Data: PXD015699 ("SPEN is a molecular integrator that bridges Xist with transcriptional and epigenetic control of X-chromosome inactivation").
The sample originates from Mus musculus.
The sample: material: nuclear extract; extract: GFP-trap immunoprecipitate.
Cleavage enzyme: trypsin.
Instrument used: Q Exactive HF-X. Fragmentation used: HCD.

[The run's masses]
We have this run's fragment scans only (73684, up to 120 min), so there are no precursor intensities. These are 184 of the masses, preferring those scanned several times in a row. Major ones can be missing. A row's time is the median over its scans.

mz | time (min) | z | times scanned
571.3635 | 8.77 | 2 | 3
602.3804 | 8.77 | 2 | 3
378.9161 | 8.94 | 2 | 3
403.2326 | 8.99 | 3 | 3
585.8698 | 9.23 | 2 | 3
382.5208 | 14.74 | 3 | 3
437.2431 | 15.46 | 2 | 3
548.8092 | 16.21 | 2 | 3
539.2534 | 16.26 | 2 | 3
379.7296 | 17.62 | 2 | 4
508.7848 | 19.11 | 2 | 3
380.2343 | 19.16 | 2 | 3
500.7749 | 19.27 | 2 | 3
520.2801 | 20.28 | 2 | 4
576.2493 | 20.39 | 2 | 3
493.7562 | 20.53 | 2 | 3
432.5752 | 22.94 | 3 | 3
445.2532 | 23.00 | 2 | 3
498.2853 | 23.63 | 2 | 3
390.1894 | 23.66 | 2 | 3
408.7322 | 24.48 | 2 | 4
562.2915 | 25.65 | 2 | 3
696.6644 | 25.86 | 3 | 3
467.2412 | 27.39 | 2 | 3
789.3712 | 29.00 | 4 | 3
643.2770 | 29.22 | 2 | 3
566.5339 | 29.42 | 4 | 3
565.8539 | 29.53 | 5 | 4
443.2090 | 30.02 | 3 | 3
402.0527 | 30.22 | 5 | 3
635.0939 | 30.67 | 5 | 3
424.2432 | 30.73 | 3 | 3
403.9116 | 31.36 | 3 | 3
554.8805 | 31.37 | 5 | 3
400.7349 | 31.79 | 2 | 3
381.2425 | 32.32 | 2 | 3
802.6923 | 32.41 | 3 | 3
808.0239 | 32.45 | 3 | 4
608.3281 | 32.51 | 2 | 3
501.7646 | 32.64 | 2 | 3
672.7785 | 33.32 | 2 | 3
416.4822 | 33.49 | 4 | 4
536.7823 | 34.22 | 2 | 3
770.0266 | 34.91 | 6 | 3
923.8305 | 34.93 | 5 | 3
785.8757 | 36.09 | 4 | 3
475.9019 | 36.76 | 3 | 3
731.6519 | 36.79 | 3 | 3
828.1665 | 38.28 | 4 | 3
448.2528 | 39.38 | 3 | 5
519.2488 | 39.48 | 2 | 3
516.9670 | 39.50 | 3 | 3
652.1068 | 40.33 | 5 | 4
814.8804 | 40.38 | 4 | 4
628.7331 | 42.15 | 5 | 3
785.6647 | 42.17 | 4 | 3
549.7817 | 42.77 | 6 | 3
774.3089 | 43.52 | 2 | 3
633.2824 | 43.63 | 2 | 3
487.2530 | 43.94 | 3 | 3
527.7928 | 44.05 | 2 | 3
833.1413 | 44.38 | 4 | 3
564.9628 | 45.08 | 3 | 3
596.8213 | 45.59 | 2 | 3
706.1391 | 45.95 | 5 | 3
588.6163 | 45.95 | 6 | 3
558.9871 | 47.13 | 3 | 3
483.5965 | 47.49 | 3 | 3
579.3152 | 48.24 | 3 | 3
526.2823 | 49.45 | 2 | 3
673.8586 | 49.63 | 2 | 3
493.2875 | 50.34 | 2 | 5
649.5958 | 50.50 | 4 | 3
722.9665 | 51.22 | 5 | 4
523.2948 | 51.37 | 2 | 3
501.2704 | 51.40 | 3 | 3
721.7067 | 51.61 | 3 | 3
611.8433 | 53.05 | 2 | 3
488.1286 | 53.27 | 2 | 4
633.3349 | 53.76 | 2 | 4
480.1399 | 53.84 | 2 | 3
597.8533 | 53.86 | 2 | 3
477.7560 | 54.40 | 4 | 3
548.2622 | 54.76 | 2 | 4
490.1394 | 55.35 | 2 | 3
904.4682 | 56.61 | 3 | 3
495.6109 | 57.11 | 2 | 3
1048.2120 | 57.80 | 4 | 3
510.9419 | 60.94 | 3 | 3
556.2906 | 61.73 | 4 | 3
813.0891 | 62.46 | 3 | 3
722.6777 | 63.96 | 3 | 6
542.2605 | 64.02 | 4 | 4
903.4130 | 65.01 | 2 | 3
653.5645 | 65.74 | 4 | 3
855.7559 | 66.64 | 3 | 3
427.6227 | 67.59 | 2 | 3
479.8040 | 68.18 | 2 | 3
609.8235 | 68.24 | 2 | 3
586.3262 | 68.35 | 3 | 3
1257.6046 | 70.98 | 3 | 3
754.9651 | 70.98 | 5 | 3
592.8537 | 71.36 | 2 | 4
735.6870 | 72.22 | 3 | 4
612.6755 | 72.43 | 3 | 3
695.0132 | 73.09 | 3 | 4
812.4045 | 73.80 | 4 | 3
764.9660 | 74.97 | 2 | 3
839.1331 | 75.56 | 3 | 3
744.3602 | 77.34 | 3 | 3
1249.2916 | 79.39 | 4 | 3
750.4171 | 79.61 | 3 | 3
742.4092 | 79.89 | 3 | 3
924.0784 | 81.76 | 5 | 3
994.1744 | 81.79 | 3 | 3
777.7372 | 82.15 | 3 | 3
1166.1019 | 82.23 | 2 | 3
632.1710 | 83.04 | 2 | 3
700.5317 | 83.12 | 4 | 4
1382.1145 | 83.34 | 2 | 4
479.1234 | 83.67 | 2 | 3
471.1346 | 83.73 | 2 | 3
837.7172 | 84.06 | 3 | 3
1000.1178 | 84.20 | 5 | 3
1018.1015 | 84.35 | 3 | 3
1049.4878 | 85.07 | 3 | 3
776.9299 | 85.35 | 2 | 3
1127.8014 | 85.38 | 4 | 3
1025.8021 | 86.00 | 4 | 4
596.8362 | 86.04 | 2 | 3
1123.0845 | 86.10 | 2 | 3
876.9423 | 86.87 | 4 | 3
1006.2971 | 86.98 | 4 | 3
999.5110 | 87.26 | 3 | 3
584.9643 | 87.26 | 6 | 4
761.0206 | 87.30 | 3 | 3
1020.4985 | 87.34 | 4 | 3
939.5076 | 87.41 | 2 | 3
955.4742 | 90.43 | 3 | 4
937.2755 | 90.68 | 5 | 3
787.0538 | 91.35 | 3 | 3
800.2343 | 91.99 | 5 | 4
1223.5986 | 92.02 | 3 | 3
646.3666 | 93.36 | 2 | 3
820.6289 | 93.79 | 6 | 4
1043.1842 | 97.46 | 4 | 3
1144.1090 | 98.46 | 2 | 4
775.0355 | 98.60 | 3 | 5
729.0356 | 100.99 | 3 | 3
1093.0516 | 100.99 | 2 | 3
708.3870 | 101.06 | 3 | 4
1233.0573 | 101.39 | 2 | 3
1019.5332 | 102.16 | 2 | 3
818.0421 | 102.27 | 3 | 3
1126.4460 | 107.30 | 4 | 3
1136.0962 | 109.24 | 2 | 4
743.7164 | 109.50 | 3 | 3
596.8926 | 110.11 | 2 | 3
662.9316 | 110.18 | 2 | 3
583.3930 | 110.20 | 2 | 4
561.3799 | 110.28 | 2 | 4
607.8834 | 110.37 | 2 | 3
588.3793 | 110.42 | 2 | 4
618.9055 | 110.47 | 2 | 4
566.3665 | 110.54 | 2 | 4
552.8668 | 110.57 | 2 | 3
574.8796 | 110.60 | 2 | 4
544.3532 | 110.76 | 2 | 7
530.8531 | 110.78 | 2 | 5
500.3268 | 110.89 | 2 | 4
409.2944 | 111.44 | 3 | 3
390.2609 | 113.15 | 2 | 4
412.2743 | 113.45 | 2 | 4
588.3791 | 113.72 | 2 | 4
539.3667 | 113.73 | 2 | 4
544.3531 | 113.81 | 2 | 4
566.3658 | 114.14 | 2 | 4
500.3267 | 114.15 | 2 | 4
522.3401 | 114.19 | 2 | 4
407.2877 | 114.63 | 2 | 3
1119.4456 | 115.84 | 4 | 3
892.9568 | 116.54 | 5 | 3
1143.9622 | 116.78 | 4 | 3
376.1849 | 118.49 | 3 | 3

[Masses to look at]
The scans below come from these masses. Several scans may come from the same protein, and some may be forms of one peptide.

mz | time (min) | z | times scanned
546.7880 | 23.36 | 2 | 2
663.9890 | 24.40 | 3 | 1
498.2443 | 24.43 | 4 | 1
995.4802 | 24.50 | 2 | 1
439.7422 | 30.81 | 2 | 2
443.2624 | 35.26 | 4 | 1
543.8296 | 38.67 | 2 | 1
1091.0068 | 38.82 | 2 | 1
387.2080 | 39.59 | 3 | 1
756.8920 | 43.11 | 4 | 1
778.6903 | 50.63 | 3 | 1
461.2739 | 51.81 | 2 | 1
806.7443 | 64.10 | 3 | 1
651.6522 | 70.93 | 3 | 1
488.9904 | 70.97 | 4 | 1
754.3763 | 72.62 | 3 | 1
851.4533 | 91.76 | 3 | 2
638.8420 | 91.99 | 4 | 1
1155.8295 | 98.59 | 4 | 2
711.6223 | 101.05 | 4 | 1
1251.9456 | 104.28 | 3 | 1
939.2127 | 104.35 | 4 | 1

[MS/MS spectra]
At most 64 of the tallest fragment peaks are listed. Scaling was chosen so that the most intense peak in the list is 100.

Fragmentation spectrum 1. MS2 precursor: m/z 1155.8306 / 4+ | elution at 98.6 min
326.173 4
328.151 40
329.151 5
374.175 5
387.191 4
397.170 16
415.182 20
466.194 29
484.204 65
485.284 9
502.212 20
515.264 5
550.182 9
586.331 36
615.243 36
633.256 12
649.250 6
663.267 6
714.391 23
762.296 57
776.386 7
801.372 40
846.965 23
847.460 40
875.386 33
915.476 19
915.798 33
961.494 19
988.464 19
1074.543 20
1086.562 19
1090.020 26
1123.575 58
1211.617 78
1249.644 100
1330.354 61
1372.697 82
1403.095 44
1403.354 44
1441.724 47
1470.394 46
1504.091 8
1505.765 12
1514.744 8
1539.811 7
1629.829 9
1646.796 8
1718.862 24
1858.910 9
Fragment assignments: {"846.965": "y14^2+", "1372.697": "y24^2+", "915.476": "y24^3+", "1086.562": "y28^3+", "1211.617": "y31^3+ +FLD", "328.151": "b3 +(ac)-AVD", "415.182": "b4 +S", "502.212": "b5 +S", "633.256": "b6 +M", "762.296": "b7 +E", "875.386": "b8 +L", "988.464": "b9 +L", "776.386": "y6-17", "397.170": "b4-18", "484.204": "b5-18", "615.243": "b6-18", "1858.910": "b16-18", "387.191": "a4", "374.175": "internal-MEL", "847.460": "y14^2+ isotope"}
Rank 1: (ac)-AVDSSMELLFLDTFKHPSAEQSSHIDVVRFPCVVYINEVR (high)

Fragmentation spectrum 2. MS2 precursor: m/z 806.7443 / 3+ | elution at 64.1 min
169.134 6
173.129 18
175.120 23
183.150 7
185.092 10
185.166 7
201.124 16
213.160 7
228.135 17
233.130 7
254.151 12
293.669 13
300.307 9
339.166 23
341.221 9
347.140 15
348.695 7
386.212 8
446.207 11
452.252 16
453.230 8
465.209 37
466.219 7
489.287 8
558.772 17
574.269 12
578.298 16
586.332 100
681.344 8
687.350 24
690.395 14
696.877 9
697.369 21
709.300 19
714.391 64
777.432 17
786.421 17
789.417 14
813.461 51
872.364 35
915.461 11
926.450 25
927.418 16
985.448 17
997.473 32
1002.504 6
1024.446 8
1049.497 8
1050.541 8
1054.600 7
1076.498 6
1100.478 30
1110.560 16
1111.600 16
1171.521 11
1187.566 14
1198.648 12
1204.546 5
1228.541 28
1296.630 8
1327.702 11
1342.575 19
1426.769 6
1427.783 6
Fragment assignments: {"175.120": "y1 +R", "453.230": "y3 +FM", "681.344": "y5 +LD", "926.450": "y8 +SAS", "997.473": "y9 +A", "1110.560": "y10 +L", "1296.630": "y12 +GE", "690.395": "b6", "777.432": "b7 +S"}
Rank 1: RVVSTFSKDTGELASASLDFMR at M+1 (high)

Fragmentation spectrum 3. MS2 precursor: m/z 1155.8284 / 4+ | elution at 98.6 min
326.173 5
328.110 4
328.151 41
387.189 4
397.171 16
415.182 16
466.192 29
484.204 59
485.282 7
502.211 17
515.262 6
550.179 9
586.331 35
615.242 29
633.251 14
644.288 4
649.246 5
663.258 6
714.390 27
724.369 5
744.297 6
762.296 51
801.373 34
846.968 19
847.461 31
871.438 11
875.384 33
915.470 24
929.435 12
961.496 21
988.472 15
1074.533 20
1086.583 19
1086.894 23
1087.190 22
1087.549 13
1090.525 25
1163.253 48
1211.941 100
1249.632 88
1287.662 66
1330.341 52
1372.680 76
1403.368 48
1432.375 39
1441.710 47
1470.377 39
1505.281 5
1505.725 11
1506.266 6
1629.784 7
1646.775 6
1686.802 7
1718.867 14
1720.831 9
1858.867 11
Same precursor as scan 1 and at about the same time. Shared peaks include that scan's b5, b6, b7, b8, b9, y14^2+, y24^2+ and y24^3+.
Fragment assignments: {"846.968": "y14^2+", "1372.680": "y24^2+", "915.470": "y24^3+", "1505.281": "y26^2+ +KH", "328.151": "b3 +(ac)-AVD", "415.182": "b4 +S", "502.211": "b5 +S", "633.251": "b6 +M", "762.296": "b7 +E", "875.384": "b8 +L", "988.472": "b9 +L", "397.171": "b4-18", "484.204": "b5-18", "615.242": "b6-18", "744.297": "b7-18", "1505.725": "b27-17^2+", "387.189": "a4"}
Rank 1: (ac)-AVDSSMELLFLDTFKHPSAEQSSHIDVVRFPCVVYINEVR (high)

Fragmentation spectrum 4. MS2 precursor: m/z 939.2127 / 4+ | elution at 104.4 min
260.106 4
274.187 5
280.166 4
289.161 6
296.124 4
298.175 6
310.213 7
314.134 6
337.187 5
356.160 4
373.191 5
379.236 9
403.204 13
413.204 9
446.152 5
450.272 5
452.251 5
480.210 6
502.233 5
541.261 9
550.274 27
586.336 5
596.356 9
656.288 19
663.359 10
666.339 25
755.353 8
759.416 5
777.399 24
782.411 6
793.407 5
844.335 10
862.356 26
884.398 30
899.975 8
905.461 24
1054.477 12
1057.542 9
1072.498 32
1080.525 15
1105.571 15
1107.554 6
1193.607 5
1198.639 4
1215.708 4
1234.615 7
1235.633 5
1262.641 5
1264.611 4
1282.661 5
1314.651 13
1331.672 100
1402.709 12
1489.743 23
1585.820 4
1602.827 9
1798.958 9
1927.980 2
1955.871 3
Fragment assignments: {"289.161": "y2 +NR", "403.204": "y3 +N", "550.274": "y4 +F", "663.359": "y5 +L", "777.399": "y6 +N", "905.461": "y7 +Q", "1105.571": "y9 +SL", "1234.615": "y10 +E", "1331.672": "y11 +P", "666.339": "y11^2+", "1402.709": "y12 +A", "1489.743": "y13 +S", "1602.827": "y14 +L", "1798.958": "y16 +PV", "899.975": "y16^2+", "1927.980": "y17 +E", "260.106": "b2 +QM", "373.191": "b3 +L", "502.233": "b4 +E", "862.356": "b8", "1072.498": "b10 +PL", "1955.871": "b18", "1314.651": "y11-17", "793.407": "y14-17^2+", "356.160": "b3-17", "1054.477": "b10-18", "1264.611": "b12-18", "280.166": "internal-PLS-18", "296.124": "internal-PES-18", "298.175": "internal-PLS", "310.213": "internal-PVL", "314.134": "internal-PES", "413.204": "internal-PLSD", "446.152": "internal-SDQD", "541.261": "internal-PLSDQ", "656.288": "internal-PLSDQD"}
Rank 1: QMLESSGEPLPLSDQDVEPVLSAPESLQNLFNNR (very high)

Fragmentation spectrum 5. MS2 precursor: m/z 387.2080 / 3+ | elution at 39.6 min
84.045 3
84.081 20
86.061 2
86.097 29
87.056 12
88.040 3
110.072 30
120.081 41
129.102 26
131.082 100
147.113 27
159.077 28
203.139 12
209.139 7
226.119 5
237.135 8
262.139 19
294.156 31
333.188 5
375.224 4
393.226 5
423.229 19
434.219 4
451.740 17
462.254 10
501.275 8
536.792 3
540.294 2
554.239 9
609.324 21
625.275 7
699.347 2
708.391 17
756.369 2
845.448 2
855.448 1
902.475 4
Fragment assignments: {"147.113": "y1 +K", "262.139": "y2 +D", "375.224": "y3 +L", "462.254": "y4 +S", "609.324": "y5 +F", "708.391": "y6 +V", "845.448": "y7 +H", "423.229": "y7^2+", "902.475": "y8 +G", "451.740": "y8^2+", "501.275": "y9^2+ +V", "536.792": "y10^2+ +A", "159.077": "b2 +SA", "129.102": "y1-18", "434.219": "b5-18", "131.082": "a2", "209.139": "internal-HV-28", "237.135": "internal-HV", "294.156": "internal-VGH", "393.226": "internal-VGHV", "84.081": "immonium K-17", "86.097": "immonium L/I", "88.040": "immonium D", "110.072": "immonium H", "120.081": "immonium F"}
Rank 1: SAVGHVFSLDK (very high)

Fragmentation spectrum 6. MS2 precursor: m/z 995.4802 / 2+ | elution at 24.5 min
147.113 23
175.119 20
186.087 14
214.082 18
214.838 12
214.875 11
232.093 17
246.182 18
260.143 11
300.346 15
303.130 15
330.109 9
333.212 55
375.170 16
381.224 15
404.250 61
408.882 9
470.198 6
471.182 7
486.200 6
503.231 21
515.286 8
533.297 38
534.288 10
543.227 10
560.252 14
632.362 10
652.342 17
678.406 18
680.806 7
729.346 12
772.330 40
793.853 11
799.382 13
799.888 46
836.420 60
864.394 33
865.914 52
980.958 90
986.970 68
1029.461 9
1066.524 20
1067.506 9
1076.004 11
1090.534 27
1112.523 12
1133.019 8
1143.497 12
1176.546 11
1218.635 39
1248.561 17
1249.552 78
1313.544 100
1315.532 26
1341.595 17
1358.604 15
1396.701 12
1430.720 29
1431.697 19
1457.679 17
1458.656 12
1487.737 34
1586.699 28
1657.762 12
Fragment assignments: {"147.113": "y1 +K", "246.182": "y2 +V", "333.212": "y3 +S", "404.250": "y4 +A", "533.297": "y5 +E", "632.362": "y6 +V", "1090.534": "y11", "1218.635": "y12 +K", "1430.720": "y14 +PD", "1487.737": "y15 +G", "865.914": "y17^2+ +DQ", "260.143": "b2 +MK", "375.170": "b3 +D", "503.231": "b4 +Q", "560.252": "b5 +G", "772.330": "b7 +PD", "1029.461": "b9 +KE", "1143.497": "b10 +N", "1358.604": "b13 +SGA", "1457.679": "b14 +V", "729.346": "b14^2+", "1586.699": "b15 +E", "793.853": "b15^2+", "1657.762": "b16 +A", "515.286": "y5-18", "799.382": "y16-18^2+", "799.888": "y16-17^2+", "486.200": "b4-17", "543.227": "b5-17", "1341.595": "b13-17", "864.394": "b17-17^2+", "986.970": "precursor-17^2+", "186.087": "internal-QG"}
Rank 1: MKDQGPDKENSGAVEASVK (very high)

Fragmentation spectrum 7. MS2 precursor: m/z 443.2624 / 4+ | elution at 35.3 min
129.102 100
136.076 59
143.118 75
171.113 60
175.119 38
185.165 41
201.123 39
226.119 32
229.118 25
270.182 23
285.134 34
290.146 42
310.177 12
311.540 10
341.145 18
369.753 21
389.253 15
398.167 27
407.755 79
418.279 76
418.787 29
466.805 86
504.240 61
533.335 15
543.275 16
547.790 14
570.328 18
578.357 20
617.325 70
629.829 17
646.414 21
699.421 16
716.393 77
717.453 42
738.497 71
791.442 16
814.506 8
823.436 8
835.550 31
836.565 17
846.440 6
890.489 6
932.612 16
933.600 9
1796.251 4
Fragment assignments: {"738.497": "y6", "369.753": "y6^2+", "835.550": "y7 +P", "418.279": "y7^2+", "932.612": "y8 +P", "466.805": "y8^2+", "311.540": "y8^3+", "229.118": "b2 +EV", "129.102": "y1-18", "310.177": "b3-18", "201.123": "a2", "341.145": "internal-PQD", "398.167": "internal-PQDG"}
Rank 1: EVVPQDGIPPPKRPLK (high)

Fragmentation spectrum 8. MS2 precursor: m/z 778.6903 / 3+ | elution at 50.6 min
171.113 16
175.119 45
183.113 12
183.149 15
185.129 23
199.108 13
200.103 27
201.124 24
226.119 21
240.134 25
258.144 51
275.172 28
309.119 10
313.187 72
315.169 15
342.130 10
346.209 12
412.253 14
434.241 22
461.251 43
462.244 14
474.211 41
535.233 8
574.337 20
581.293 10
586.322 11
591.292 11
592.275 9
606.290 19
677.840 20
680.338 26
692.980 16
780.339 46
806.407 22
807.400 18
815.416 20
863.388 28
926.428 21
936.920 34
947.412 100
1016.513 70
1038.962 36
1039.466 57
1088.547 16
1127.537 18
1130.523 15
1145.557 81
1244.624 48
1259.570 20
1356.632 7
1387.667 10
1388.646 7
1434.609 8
Fragment assignments: {"275.172": "y2 +QK", "346.209": "y3 +A", "606.290": "y5 +EM", "947.412": "y8 +PED", "474.211": "y8^2+", "1434.609": "y12", "863.388": "y14^2+ +YK", "936.920": "y15^2+ +F", "1038.962": "y17^2+ +GF", "692.980": "y17^3+", "258.144": "b3 +SGL", "315.169": "b4 +G", "462.244": "b5 +F", "1259.570": "b11", "1387.667": "b12 +K", "240.134": "b3-18", "591.292": "b6-18", "434.241": "a5", "342.130": "internal-PED", "1039.466": "y17^2+ isotope"}
Rank 1: SGLGFFYKDEDKPEDEMAQK (very high)

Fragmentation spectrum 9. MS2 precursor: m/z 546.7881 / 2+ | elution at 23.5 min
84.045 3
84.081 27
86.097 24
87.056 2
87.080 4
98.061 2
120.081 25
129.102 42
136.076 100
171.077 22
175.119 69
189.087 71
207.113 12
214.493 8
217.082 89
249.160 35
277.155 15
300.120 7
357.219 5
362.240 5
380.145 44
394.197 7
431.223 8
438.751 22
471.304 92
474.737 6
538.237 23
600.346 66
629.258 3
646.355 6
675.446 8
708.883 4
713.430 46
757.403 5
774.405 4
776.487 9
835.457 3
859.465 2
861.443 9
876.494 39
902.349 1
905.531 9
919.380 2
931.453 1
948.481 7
Fragment assignments: {"175.119": "y1 +R", "471.304": "y4 +PAK", "600.346": "y5 +E", "713.430": "y6 +I", "357.219": "y6^2+", "876.494": "y7 +Y", "438.751": "y7^2+", "217.082": "b2 +SE", "380.145": "b3 +Y", "859.465": "y7-17", "189.087": "a2", "249.160": "internal-YI-28", "277.155": "internal-YI", "84.045": "immonium E-18", "84.081": "immonium K-17", "86.097": "immonium L/I", "136.076": "immonium Y"}
Rank 1: SEYIEPAKR (very high)

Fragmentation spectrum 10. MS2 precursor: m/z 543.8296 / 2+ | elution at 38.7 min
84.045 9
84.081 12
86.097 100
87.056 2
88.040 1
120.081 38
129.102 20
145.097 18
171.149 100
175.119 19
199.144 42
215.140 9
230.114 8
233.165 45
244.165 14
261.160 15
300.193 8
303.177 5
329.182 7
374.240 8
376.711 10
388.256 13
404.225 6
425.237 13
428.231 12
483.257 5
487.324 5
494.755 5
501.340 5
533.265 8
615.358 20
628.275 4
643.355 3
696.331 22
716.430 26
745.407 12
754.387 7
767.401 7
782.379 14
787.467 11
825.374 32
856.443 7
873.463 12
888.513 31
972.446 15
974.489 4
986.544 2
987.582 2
Fragment assignments: {"388.256": "y3 +LQK", "501.340": "y4 +I", "716.430": "y7 +GSA", "787.467": "y8 +A", "888.513": "y9 +T", "987.582": "y10 +V", "199.144": "b2 +VV", "300.193": "b3 +T", "129.102": "y1-18", "171.149": "a2", "230.114": "internal-TAG", "329.182": "internal-VTAG", "84.045": "immonium Q-17", "84.081": "immonium K-17", "86.097": "immonium L/I"}
Rank 1: VVTAGSAILQK (very high)
Further peaks fit a co-eluting peptide: IFEYETQR [z=2] - y1 175.119, b2 261.160, y2 303.177, y3 404.225, y4 533.265, y5 696.331, y6 825.374, y7 972.446

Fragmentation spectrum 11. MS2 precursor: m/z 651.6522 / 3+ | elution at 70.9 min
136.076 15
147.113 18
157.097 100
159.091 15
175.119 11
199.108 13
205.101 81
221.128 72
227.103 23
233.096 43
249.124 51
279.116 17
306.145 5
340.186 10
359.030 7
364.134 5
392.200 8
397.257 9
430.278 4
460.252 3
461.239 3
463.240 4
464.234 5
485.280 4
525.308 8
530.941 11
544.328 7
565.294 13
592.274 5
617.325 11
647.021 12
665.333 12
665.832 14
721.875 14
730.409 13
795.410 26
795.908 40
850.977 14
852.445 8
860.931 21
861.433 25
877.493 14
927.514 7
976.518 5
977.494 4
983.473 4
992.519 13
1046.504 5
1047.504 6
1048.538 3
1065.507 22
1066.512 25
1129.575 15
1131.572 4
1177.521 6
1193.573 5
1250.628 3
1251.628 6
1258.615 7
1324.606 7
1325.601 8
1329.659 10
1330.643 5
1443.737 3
Fragment assignments: {"147.113": "y1 +K", "397.257": "y3 +HL", "544.328": "y4 +F", "877.493": "y7 +YGL", "992.519": "y8 +D", "1129.575": "y9 +H", "565.294": "y9^2+", "1258.615": "y10 +E", "1329.659": "y11 +A", "665.333": "y11^2+", "721.875": "y12^2+ +L", "795.410": "y13^2+ +F", "860.931": "y14^2+ +M", "233.096": "b2 +TM", "364.134": "b3 +M", "205.101": "a2", "392.200": "internal-MFL", "461.239": "internal-FLAE", "463.240": "internal-MFLA", "136.076": "immonium Y", "665.832": "y11^2+ isotope", "795.908": "y13^2+ isotope", "861.433": "y14^2+ isotope"}
Rank 1: TMMFLAEHDYGLFHLK (very high)

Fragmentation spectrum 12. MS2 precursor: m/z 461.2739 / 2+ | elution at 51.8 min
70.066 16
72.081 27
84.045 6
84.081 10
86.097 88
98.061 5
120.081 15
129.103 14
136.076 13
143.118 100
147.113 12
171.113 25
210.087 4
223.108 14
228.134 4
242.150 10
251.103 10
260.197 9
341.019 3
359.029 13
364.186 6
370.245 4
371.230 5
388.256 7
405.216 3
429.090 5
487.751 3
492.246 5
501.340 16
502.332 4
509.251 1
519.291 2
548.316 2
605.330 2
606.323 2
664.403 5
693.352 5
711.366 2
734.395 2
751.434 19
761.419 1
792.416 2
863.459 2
Fragment assignments: {"147.113": "y1 +K", "260.197": "y2 +L", "388.256": "y3 +Q", "501.340": "y4 +L", "664.403": "y5 +Y", "751.434": "y6 +S", "171.113": "b2 +GL", "129.103": "y1-18", "370.245": "y3-18", "371.230": "y3-17", "143.118": "a2", "223.108": "internal-SY-28", "242.150": "internal-LQ", "251.103": "internal-SY", "364.186": "internal-LSY", "405.216": "internal-YLQ", "492.246": "internal-SYLQ", "84.045": "immonium Q-17", "84.081": "immonium K-17", "86.097": "immonium L/I", "136.076": "immonium Y"}
Rank 1: GLSYLQLK (very high)
Further peaks fit a co-eluting peptide: KKPAGPSVSELIVQAVSSSKER [z=5] - y4 519.291, y5 606.323, y6 693.352, y7 792.416, y8 863.459

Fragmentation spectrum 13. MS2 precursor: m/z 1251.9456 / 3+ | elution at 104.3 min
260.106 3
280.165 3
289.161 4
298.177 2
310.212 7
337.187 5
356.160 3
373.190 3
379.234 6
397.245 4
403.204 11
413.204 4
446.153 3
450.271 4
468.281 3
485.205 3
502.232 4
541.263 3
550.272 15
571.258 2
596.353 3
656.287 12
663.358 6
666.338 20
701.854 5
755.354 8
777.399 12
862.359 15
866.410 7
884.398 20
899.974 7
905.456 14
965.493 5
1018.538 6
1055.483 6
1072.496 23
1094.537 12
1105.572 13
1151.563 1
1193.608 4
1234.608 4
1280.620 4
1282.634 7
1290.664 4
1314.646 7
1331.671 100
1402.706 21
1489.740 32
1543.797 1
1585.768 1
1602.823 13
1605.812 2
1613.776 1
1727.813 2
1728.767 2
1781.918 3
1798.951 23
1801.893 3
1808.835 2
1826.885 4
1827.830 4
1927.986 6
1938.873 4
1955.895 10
Same neutral mass as scan 4, at another charge and at about the same time. Shared peaks include that scan's y11, y11^2+, y12, y13, y14, y16, y16^2+ and y17.
Fragment assignments: {"289.161": "y2 +NR", "403.204": "y3 +N", "550.272": "y4 +F", "663.358": "y5 +L", "777.399": "y6 +N", "905.456": "y7 +Q", "1018.538": "y8 +L", "1105.572": "y9 +S", "1234.608": "y10 +E", "1331.671": "y11 +P", "666.338": "y11^2+", "1402.706": "y12 +A", "701.854": "y12^2+", "1489.740": "y13 +S", "1602.823": "y14 +L", "1798.951": "y16 +PV", "899.974": "y16^2+", "1927.986": "y17 +E", "260.106": "b2 +QM", "373.190": "b3 +L", "502.232": "b4 +E", "862.359": "b8", "1072.496": "b10 +PL", "1282.634": "b12 +PL", "1955.895": "b18", "1314.646": "y11-17", "1781.918": "y16-17", "356.160": "b3-17", "485.205": "b4-17", "571.258": "b5-18", "1808.835": "b17-18", "1938.873": "b18-17", "280.165": "internal-PLS-18", "298.177": "internal-PLS", "310.212": "internal-PVL", "397.245": "internal-PVLS", "413.204": "internal-PLSD", "446.153": "internal-SDQD", "468.281": "internal-PVLSA", "541.263": "internal-PLSDQ", "656.287": "internal-PLSDQD"}
Rank 1: QMLESSGEPLPLSDQDVEPVLSAPESLQNLFNNR (very high)

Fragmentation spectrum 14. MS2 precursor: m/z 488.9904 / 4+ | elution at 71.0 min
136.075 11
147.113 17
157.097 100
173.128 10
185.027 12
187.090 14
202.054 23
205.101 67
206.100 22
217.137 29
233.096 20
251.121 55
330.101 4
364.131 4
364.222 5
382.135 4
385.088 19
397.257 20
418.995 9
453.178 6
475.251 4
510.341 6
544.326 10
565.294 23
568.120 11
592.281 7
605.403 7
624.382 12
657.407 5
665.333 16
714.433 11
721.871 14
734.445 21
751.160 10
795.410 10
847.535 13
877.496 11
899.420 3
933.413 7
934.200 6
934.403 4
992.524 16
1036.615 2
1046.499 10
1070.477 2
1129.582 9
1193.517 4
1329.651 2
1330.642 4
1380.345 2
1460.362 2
The same neutral mass as scan 11, in a different charge state and at about the same time. Shared peaks include scan 11's y7, y8, y9, y9^2+, y11, y11^2+, y12^2+ and y13^2+.
Fragment assignments: {"147.113": "y1 +K", "397.257": "y3 +HL", "544.326": "y4 +F", "657.407": "y5 +L", "714.433": "y6 +G", "877.496": "y7 +Y", "992.524": "y8 +D", "1129.582": "y9 +H", "565.294": "y9^2+", "1329.651": "y11 +AE", "665.333": "y11^2+", "721.871": "y12^2+ +L", "795.410": "y13^2+ +F", "233.096": "b2 +TM", "364.131": "b3 +M", "205.101": "a2", "382.135": "internal-EHD", "136.075": "immonium Y"}
Rank 1: TMMFLAEHDYGLFHLK (very high)

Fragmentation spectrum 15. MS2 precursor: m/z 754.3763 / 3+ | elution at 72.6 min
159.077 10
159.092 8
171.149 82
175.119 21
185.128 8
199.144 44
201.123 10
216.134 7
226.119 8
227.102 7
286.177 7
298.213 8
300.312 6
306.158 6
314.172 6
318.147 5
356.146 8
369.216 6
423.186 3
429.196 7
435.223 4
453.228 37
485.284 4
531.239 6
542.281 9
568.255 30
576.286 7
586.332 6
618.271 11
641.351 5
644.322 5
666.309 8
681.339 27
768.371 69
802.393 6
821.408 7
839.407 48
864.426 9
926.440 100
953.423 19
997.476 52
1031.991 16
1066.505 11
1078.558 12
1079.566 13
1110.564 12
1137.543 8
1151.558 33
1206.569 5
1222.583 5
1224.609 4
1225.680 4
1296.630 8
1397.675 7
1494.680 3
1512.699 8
Fragment assignments: {"175.119": "y1 +R", "306.158": "y2 +M", "453.228": "y3 +F", "568.255": "y4 +D", "681.339": "y5 +L", "768.371": "y6 +S", "839.407": "y7 +A", "926.440": "y8 +S", "997.476": "y9 +A", "1110.564": "y10 +L", "1296.630": "y12 +GE", "1397.675": "y13 +T", "1512.699": "y14 +D", "1031.991": "y19^2+", "199.144": "b2 +VV", "286.177": "b3 +S", "1151.558": "b11", "576.286": "b11^2+", "1222.583": "y11-17", "1494.680": "y14-18", "369.216": "b4-18", "171.149": "a2", "159.077": "internal-TG", "185.128": "internal-LA", "201.123": "internal-SL", "216.134": "internal-SK", "314.172": "internal-ELA", "423.186": "internal-STFS", "435.223": "internal-VSTF"}
Rank 1: VVSTFSKDTGELASASLDFMR (very high)

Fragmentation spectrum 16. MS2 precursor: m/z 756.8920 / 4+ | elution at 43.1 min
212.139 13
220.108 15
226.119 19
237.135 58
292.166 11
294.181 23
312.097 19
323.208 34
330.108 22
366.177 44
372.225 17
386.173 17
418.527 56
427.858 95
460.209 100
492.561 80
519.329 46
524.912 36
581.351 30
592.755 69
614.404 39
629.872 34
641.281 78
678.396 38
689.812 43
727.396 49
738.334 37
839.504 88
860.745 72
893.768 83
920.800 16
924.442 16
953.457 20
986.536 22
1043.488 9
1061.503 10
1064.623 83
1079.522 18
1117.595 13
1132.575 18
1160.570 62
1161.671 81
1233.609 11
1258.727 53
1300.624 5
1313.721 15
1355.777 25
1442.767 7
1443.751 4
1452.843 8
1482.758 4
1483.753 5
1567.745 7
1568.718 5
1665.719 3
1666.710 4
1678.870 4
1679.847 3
Fragment assignments: {"614.404": "y5", "839.504": "y7 +PQ", "1064.623": "y9 +PQ", "1161.671": "y10 +P", "581.351": "y10^2+", "1258.727": "y11 +P", "629.872": "y11^2+", "1355.777": "y12 +P", "678.396": "y12^2+", "1452.843": "y13 +P", "592.755": "b10^2+", "641.281": "b11^2+ +P", "427.858": "b11^3+", "689.812": "b12^2+ +P", "460.209": "b12^3+", "738.334": "b13^2+ +P", "492.561": "b13^3+", "524.912": "b14^3+ +P", "226.119": "internal-PQ", "292.166": "internal-PPP"}
Rank 1: VISHDRDS(ph)PPPPPPPPPPPQPQPTLKR (moderate) / VIS(ph)HDRDSPPPPPPPPPPPQPQPTLKR (very low)

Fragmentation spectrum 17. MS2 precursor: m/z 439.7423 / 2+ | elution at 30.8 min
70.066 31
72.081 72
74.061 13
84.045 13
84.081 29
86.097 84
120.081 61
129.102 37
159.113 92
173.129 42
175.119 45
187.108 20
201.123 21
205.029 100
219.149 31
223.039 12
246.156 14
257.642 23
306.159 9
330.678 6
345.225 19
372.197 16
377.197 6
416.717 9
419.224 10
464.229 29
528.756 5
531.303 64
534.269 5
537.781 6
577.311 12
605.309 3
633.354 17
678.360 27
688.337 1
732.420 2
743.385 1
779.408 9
Fragment assignments: {"175.119": "y1 +R", "246.156": "y2 +A", "377.197": "y3 +M", "464.229": "y4 +S", "577.311": "y5 +I", "678.360": "y6 +T", "779.408": "y7 +T", "201.123": "b2 +VT", "330.678": "y6-18^2+", "173.129": "a2", "72.081": "immonium V", "74.061": "immonium T", "86.097": "immonium L/I"}
Rank 1: VTTISMAR (very high)

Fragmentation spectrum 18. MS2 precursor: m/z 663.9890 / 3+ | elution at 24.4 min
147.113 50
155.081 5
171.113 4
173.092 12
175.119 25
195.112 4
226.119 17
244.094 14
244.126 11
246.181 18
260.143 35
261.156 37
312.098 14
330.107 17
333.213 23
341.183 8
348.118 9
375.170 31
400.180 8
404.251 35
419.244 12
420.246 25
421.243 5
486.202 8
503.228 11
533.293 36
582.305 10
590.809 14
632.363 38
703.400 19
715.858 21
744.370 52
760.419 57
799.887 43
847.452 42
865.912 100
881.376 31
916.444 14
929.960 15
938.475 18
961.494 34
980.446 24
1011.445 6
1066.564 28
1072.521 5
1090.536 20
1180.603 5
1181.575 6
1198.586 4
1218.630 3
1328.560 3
The same neutral mass as scan 6, in a different charge state and at about the same time. Recurring here: that scan's y2, y3, y4, y5, y6, y11, y12 and y17^2+.
Fragment assignments: {"147.113": "y1 +K", "246.181": "y2 +V", "333.213": "y3 +S", "404.251": "y4 +A", "533.293": "y5 +E", "632.363": "y6 +V", "703.400": "y7 +A", "760.419": "y8 +G", "847.452": "y9 +S", "961.494": "y10 +N", "1090.536": "y11 +E", "1218.630": "y12 +K", "715.858": "y14^2+ +PD", "744.370": "y15^2+ +G", "865.912": "y17^2+ +DQ", "929.960": "y18^2+ +K", "260.143": "b2 +MK", "375.170": "b3 +D", "503.228": "b4 +Q", "1072.521": "y11-18", "799.887": "y16-17^2+", "486.202": "b4-17", "155.081": "internal-GP", "171.113": "internal-AV", "244.094": "internal-DQ", "341.183": "internal-PDK"}
Rank 1: MKDQGPDKENSGAVEASVK (very high)

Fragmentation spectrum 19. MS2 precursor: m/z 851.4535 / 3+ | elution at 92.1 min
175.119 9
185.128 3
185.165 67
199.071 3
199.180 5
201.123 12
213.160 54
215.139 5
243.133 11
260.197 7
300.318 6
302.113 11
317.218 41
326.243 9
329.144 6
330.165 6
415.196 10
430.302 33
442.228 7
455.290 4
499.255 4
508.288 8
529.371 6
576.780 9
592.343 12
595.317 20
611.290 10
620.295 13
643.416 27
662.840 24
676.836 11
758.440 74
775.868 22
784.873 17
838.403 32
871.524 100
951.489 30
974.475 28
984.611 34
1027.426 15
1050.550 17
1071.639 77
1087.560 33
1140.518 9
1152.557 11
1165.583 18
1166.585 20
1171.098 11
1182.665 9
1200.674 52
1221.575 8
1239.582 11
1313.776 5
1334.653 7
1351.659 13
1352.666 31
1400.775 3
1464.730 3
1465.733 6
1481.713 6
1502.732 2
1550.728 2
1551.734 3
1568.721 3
Fragment assignments: {"260.197": "y2 +LK", "317.218": "y3 +G", "430.302": "y4 +I", "529.371": "y5 +V", "643.416": "y6 +N", "758.440": "y7 +D", "871.524": "y8 +L", "984.611": "y9 +L", "1071.639": "y10 +S", "1200.674": "y11 +E", "1313.776": "y12 +L", "213.160": "b2 +LV", "326.243": "b3 +L", "455.290": "b4 +E", "592.343": "b5 +H", "1152.557": "b10", "576.780": "b10^2+", "1239.582": "b11 +S", "620.295": "b11^2+", "1352.666": "b12 +L", "676.836": "b12^2+", "1481.713": "b13 +E", "784.873": "b14^2+ +S", "1182.665": "y11-18", "1221.575": "b11-18", "611.290": "b11-18^2+", "1334.653": "b12-18", "1550.728": "b14-18", "775.868": "b14-18^2+", "185.165": "a2", "201.123": "internal-SL", "215.139": "internal-LE-28", "243.133": "internal-LE", "329.144": "internal-DNV", "330.165": "internal-SLE", "442.228": "internal-LDNV", "1551.734": "b14-18 isotope"}
Rank 1: LVLEHSKDDDSLESLLDNVIGLK (very high)

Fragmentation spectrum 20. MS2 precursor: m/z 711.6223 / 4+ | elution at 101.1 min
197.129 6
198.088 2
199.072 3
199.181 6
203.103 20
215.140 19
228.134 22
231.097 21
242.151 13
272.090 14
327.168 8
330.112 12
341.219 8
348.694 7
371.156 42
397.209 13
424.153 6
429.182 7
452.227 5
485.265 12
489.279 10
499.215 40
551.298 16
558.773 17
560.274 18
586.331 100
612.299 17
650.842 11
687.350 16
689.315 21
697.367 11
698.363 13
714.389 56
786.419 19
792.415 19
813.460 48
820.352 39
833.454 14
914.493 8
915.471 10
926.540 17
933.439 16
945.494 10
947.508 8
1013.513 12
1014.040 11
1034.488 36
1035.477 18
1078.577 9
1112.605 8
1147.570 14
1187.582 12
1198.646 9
Fragment assignments: {"397.209": "y3 +YSK", "560.274": "y4 +Y", "689.315": "y5 +E", "820.352": "y6 +M", "933.439": "y7 +L", "1034.488": "y8 +T", "1147.570": "y9 +I", "452.227": "b5", "551.298": "b6 +V", "698.363": "b7 +F", "1013.513": "b10 +SLD", "792.415": "b15^2+", "947.508": "b18-17^2+", "228.134": "internal-AVG", "424.153": "internal-MEY"}
Rank 1: SAVGHVFSLDKNLQSLITLMEYYSK (very high)

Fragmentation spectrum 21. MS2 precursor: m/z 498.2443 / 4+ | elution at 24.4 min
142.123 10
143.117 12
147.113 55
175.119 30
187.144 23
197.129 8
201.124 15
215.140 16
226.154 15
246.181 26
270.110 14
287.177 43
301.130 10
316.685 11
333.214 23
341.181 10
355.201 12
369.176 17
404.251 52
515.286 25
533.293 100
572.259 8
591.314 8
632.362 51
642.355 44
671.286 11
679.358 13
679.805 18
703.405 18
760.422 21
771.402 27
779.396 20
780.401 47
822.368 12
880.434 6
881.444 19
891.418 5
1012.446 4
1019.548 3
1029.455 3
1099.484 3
The same neutral mass as scan 6, in a different charge state and at about the same time. The peaks in common include that scan's y1, y2, y3, y4, y5 and y6.
Fragment assignments: {"147.113": "y1 +K", "246.181": "y2 +V", "333.214": "y3 +S", "404.251": "y4 +A", "533.293": "y5 +E", "632.362": "y6 +V", "316.685": "y6^2+", "703.405": "y7 +A", "760.422": "y8 +G", "572.259": "b10^2+", "679.805": "b13^2+ +SGA", "515.286": "y5-18", "1012.446": "b9-17", "671.286": "b13-17^2+", "270.110": "internal-GPD", "341.181": "internal-PDK"}
Rank 1: MKDQGPDKENSGAVEASVK (very high)

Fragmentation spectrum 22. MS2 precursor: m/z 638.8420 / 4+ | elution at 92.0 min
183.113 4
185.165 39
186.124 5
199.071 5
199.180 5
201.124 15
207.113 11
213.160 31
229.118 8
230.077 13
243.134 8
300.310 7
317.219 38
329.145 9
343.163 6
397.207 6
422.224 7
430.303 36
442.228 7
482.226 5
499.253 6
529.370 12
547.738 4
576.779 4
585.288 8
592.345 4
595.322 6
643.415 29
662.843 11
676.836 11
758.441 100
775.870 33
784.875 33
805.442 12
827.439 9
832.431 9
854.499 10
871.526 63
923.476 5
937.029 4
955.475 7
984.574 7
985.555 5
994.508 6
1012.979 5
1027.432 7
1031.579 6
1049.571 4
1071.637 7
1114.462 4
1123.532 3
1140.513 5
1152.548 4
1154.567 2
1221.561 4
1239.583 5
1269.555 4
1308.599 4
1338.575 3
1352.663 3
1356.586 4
Same neutral mass as scan 19, in a different charge state and at about the same time. Recurring here: scan 19's b14^2+, y3, y4, y5, y6, y7, y8 and y10.
Fragment assignments: {"317.219": "y3 +GLK", "430.303": "y4 +I", "529.370": "y5 +V", "643.415": "y6 +N", "758.441": "y7 +D", "871.526": "y8 +L", "1071.637": "y10 +SL", "213.160": "b2 +LV", "592.345": "b5 +LEH", "1152.548": "b10", "576.779": "b10^2+", "1239.583": "b11 +S", "1352.663": "b12 +L", "676.836": "b12^2+", "784.875": "b14^2+ +ES", "955.475": "b17^2+ +LLD", "854.499": "y8-17", "775.870": "b14-18^2+", "185.165": "a2", "183.113": "internal-SL-18", "201.124": "internal-SL", "229.118": "internal-LD", "230.077": "internal-DN", "243.134": "internal-LE", "329.145": "internal-DNV", "343.163": "internal-LDN", "442.228": "internal-LDNV"}
Rank 1: LVLEHSKDDDSLESLLDNVIGLK (very high)

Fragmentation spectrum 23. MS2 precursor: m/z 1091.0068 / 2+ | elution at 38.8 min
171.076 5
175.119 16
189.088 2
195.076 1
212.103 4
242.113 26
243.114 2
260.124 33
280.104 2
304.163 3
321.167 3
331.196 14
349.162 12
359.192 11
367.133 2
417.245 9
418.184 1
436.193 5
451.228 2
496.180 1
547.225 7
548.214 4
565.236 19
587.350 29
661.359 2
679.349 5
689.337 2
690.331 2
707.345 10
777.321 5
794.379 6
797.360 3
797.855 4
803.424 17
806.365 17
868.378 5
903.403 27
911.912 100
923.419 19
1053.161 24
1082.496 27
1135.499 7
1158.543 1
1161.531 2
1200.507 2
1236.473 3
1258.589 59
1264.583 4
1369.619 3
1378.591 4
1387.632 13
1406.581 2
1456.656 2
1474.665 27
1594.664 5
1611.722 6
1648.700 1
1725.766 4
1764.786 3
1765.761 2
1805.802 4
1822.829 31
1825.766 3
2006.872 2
Fragment assignments: {"175.119": "y1 +R", "304.163": "y2 +E", "417.245": "y3 +L", "587.350": "y5 +AV", "803.424": "y7 +TD", "1161.531": "y10 +DQD", "1258.589": "y11 +P", "1387.632": "y12 +E", "1474.665": "y13 +S", "1611.722": "y14 +H", "806.365": "y14^2+", "1725.766": "y15 +N", "1822.829": "y16 +P", "911.912": "y16^2+", "189.088": "b2 +TS", "260.124": "b3 +A", "359.192": "b4 +V", "707.345": "b7 +PNH", "794.379": "b8 +S", "923.419": "b9 +E", "1135.499": "b11 +PD", "1378.591": "b13 +QD", "1594.664": "b15 +TD", "1369.619": "y12-18", "1456.656": "y13-18", "797.360": "y14-18^2+", "797.855": "y14-17^2+", "1805.802": "y16-17", "903.403": "y16-17^2+", "171.076": "b2-18", "242.113": "b3-18", "689.337": "b7-18", "331.196": "a4", "679.349": "a7", "1082.496": "precursor-17^2+", "212.103": "internal-PN", "349.162": "internal-PNH", "436.193": "internal-PNHS", "565.236": "internal-PNHSE"}
Rank 1: TSAVPNHSEPDQDTDAVLER (very high)

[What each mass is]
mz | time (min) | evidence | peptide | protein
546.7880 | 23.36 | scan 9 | SEYIEPAKR | Virma
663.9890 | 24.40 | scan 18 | MKDQGPDKENSGAVEASVK | Virma
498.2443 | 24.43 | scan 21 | MKDQGPDKENSGAVEASVK | Virma
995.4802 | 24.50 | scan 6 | MKDQGPDKENSGAVEASVK | Virma
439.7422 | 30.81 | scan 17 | VTTISMAR | Virma
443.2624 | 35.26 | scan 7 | EVVPQDGIPPPKRPLK | Virma
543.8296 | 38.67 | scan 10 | VVTAGSAILQK | Virma
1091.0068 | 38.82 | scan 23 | TSAVPNHSEPDQDTDAVLER | Virma
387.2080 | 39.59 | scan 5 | SAVGHVFSLDK | Virma
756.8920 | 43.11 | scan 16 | VISHDRDS(ph)PPPPPPPPPPPQPQPTLKR (site uncertain) | Virma
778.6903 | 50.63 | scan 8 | SGLGFFYKDEDKPEDEMAQK | Camsap3
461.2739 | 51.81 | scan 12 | GLSYLQLK | Virma
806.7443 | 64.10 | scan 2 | RVVSTFSKDTGELASASLDFMR at M+1 | Virma
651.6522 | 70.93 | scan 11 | TMMFLAEHDYGLFHLK | Virma
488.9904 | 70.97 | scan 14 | TMMFLAEHDYGLFHLK | Virma
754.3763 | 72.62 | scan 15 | VVSTFSKDTGELASASLDFMR | Virma
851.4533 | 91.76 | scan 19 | LVLEHSKDDDSLESLLDNVIGLK | Virma
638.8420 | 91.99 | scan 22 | LVLEHSKDDDSLESLLDNVIGLK | Virma
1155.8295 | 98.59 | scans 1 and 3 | (ac)-AVDSSMELLFLDTFKHPSAEQSSHIDVVRFPCVVYINEVR | Virma
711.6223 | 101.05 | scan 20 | SAVGHVFSLDKNLQSLITLMEYYSK | Virma
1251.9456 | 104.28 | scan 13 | QMLESSGEPLPLSDQDVEPVLSAPESLQNLFNNR | Virma
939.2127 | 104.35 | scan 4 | QMLESSGEPLPLSDQDVEPVLSAPESLQNLFNNR | Virma

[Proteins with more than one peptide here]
- Scans 1, 2, 3, 4, 5, 6, 7, 9, 10, 11, 12, 13, 14, 15, 16, 17, 18, 19, 20, 21, 22 and 23: 16 peptides of Protein virilizer homolog (Virma, A2AIV2). These scans cover residues 2-41, 131-157, 366-384, 414-421, 546-556, 577-596, 809-833, 999-1006, 1349-1364, 1380-1401, 1458-1514, 1605-1613 and 1663-1678 of its 1811 residues.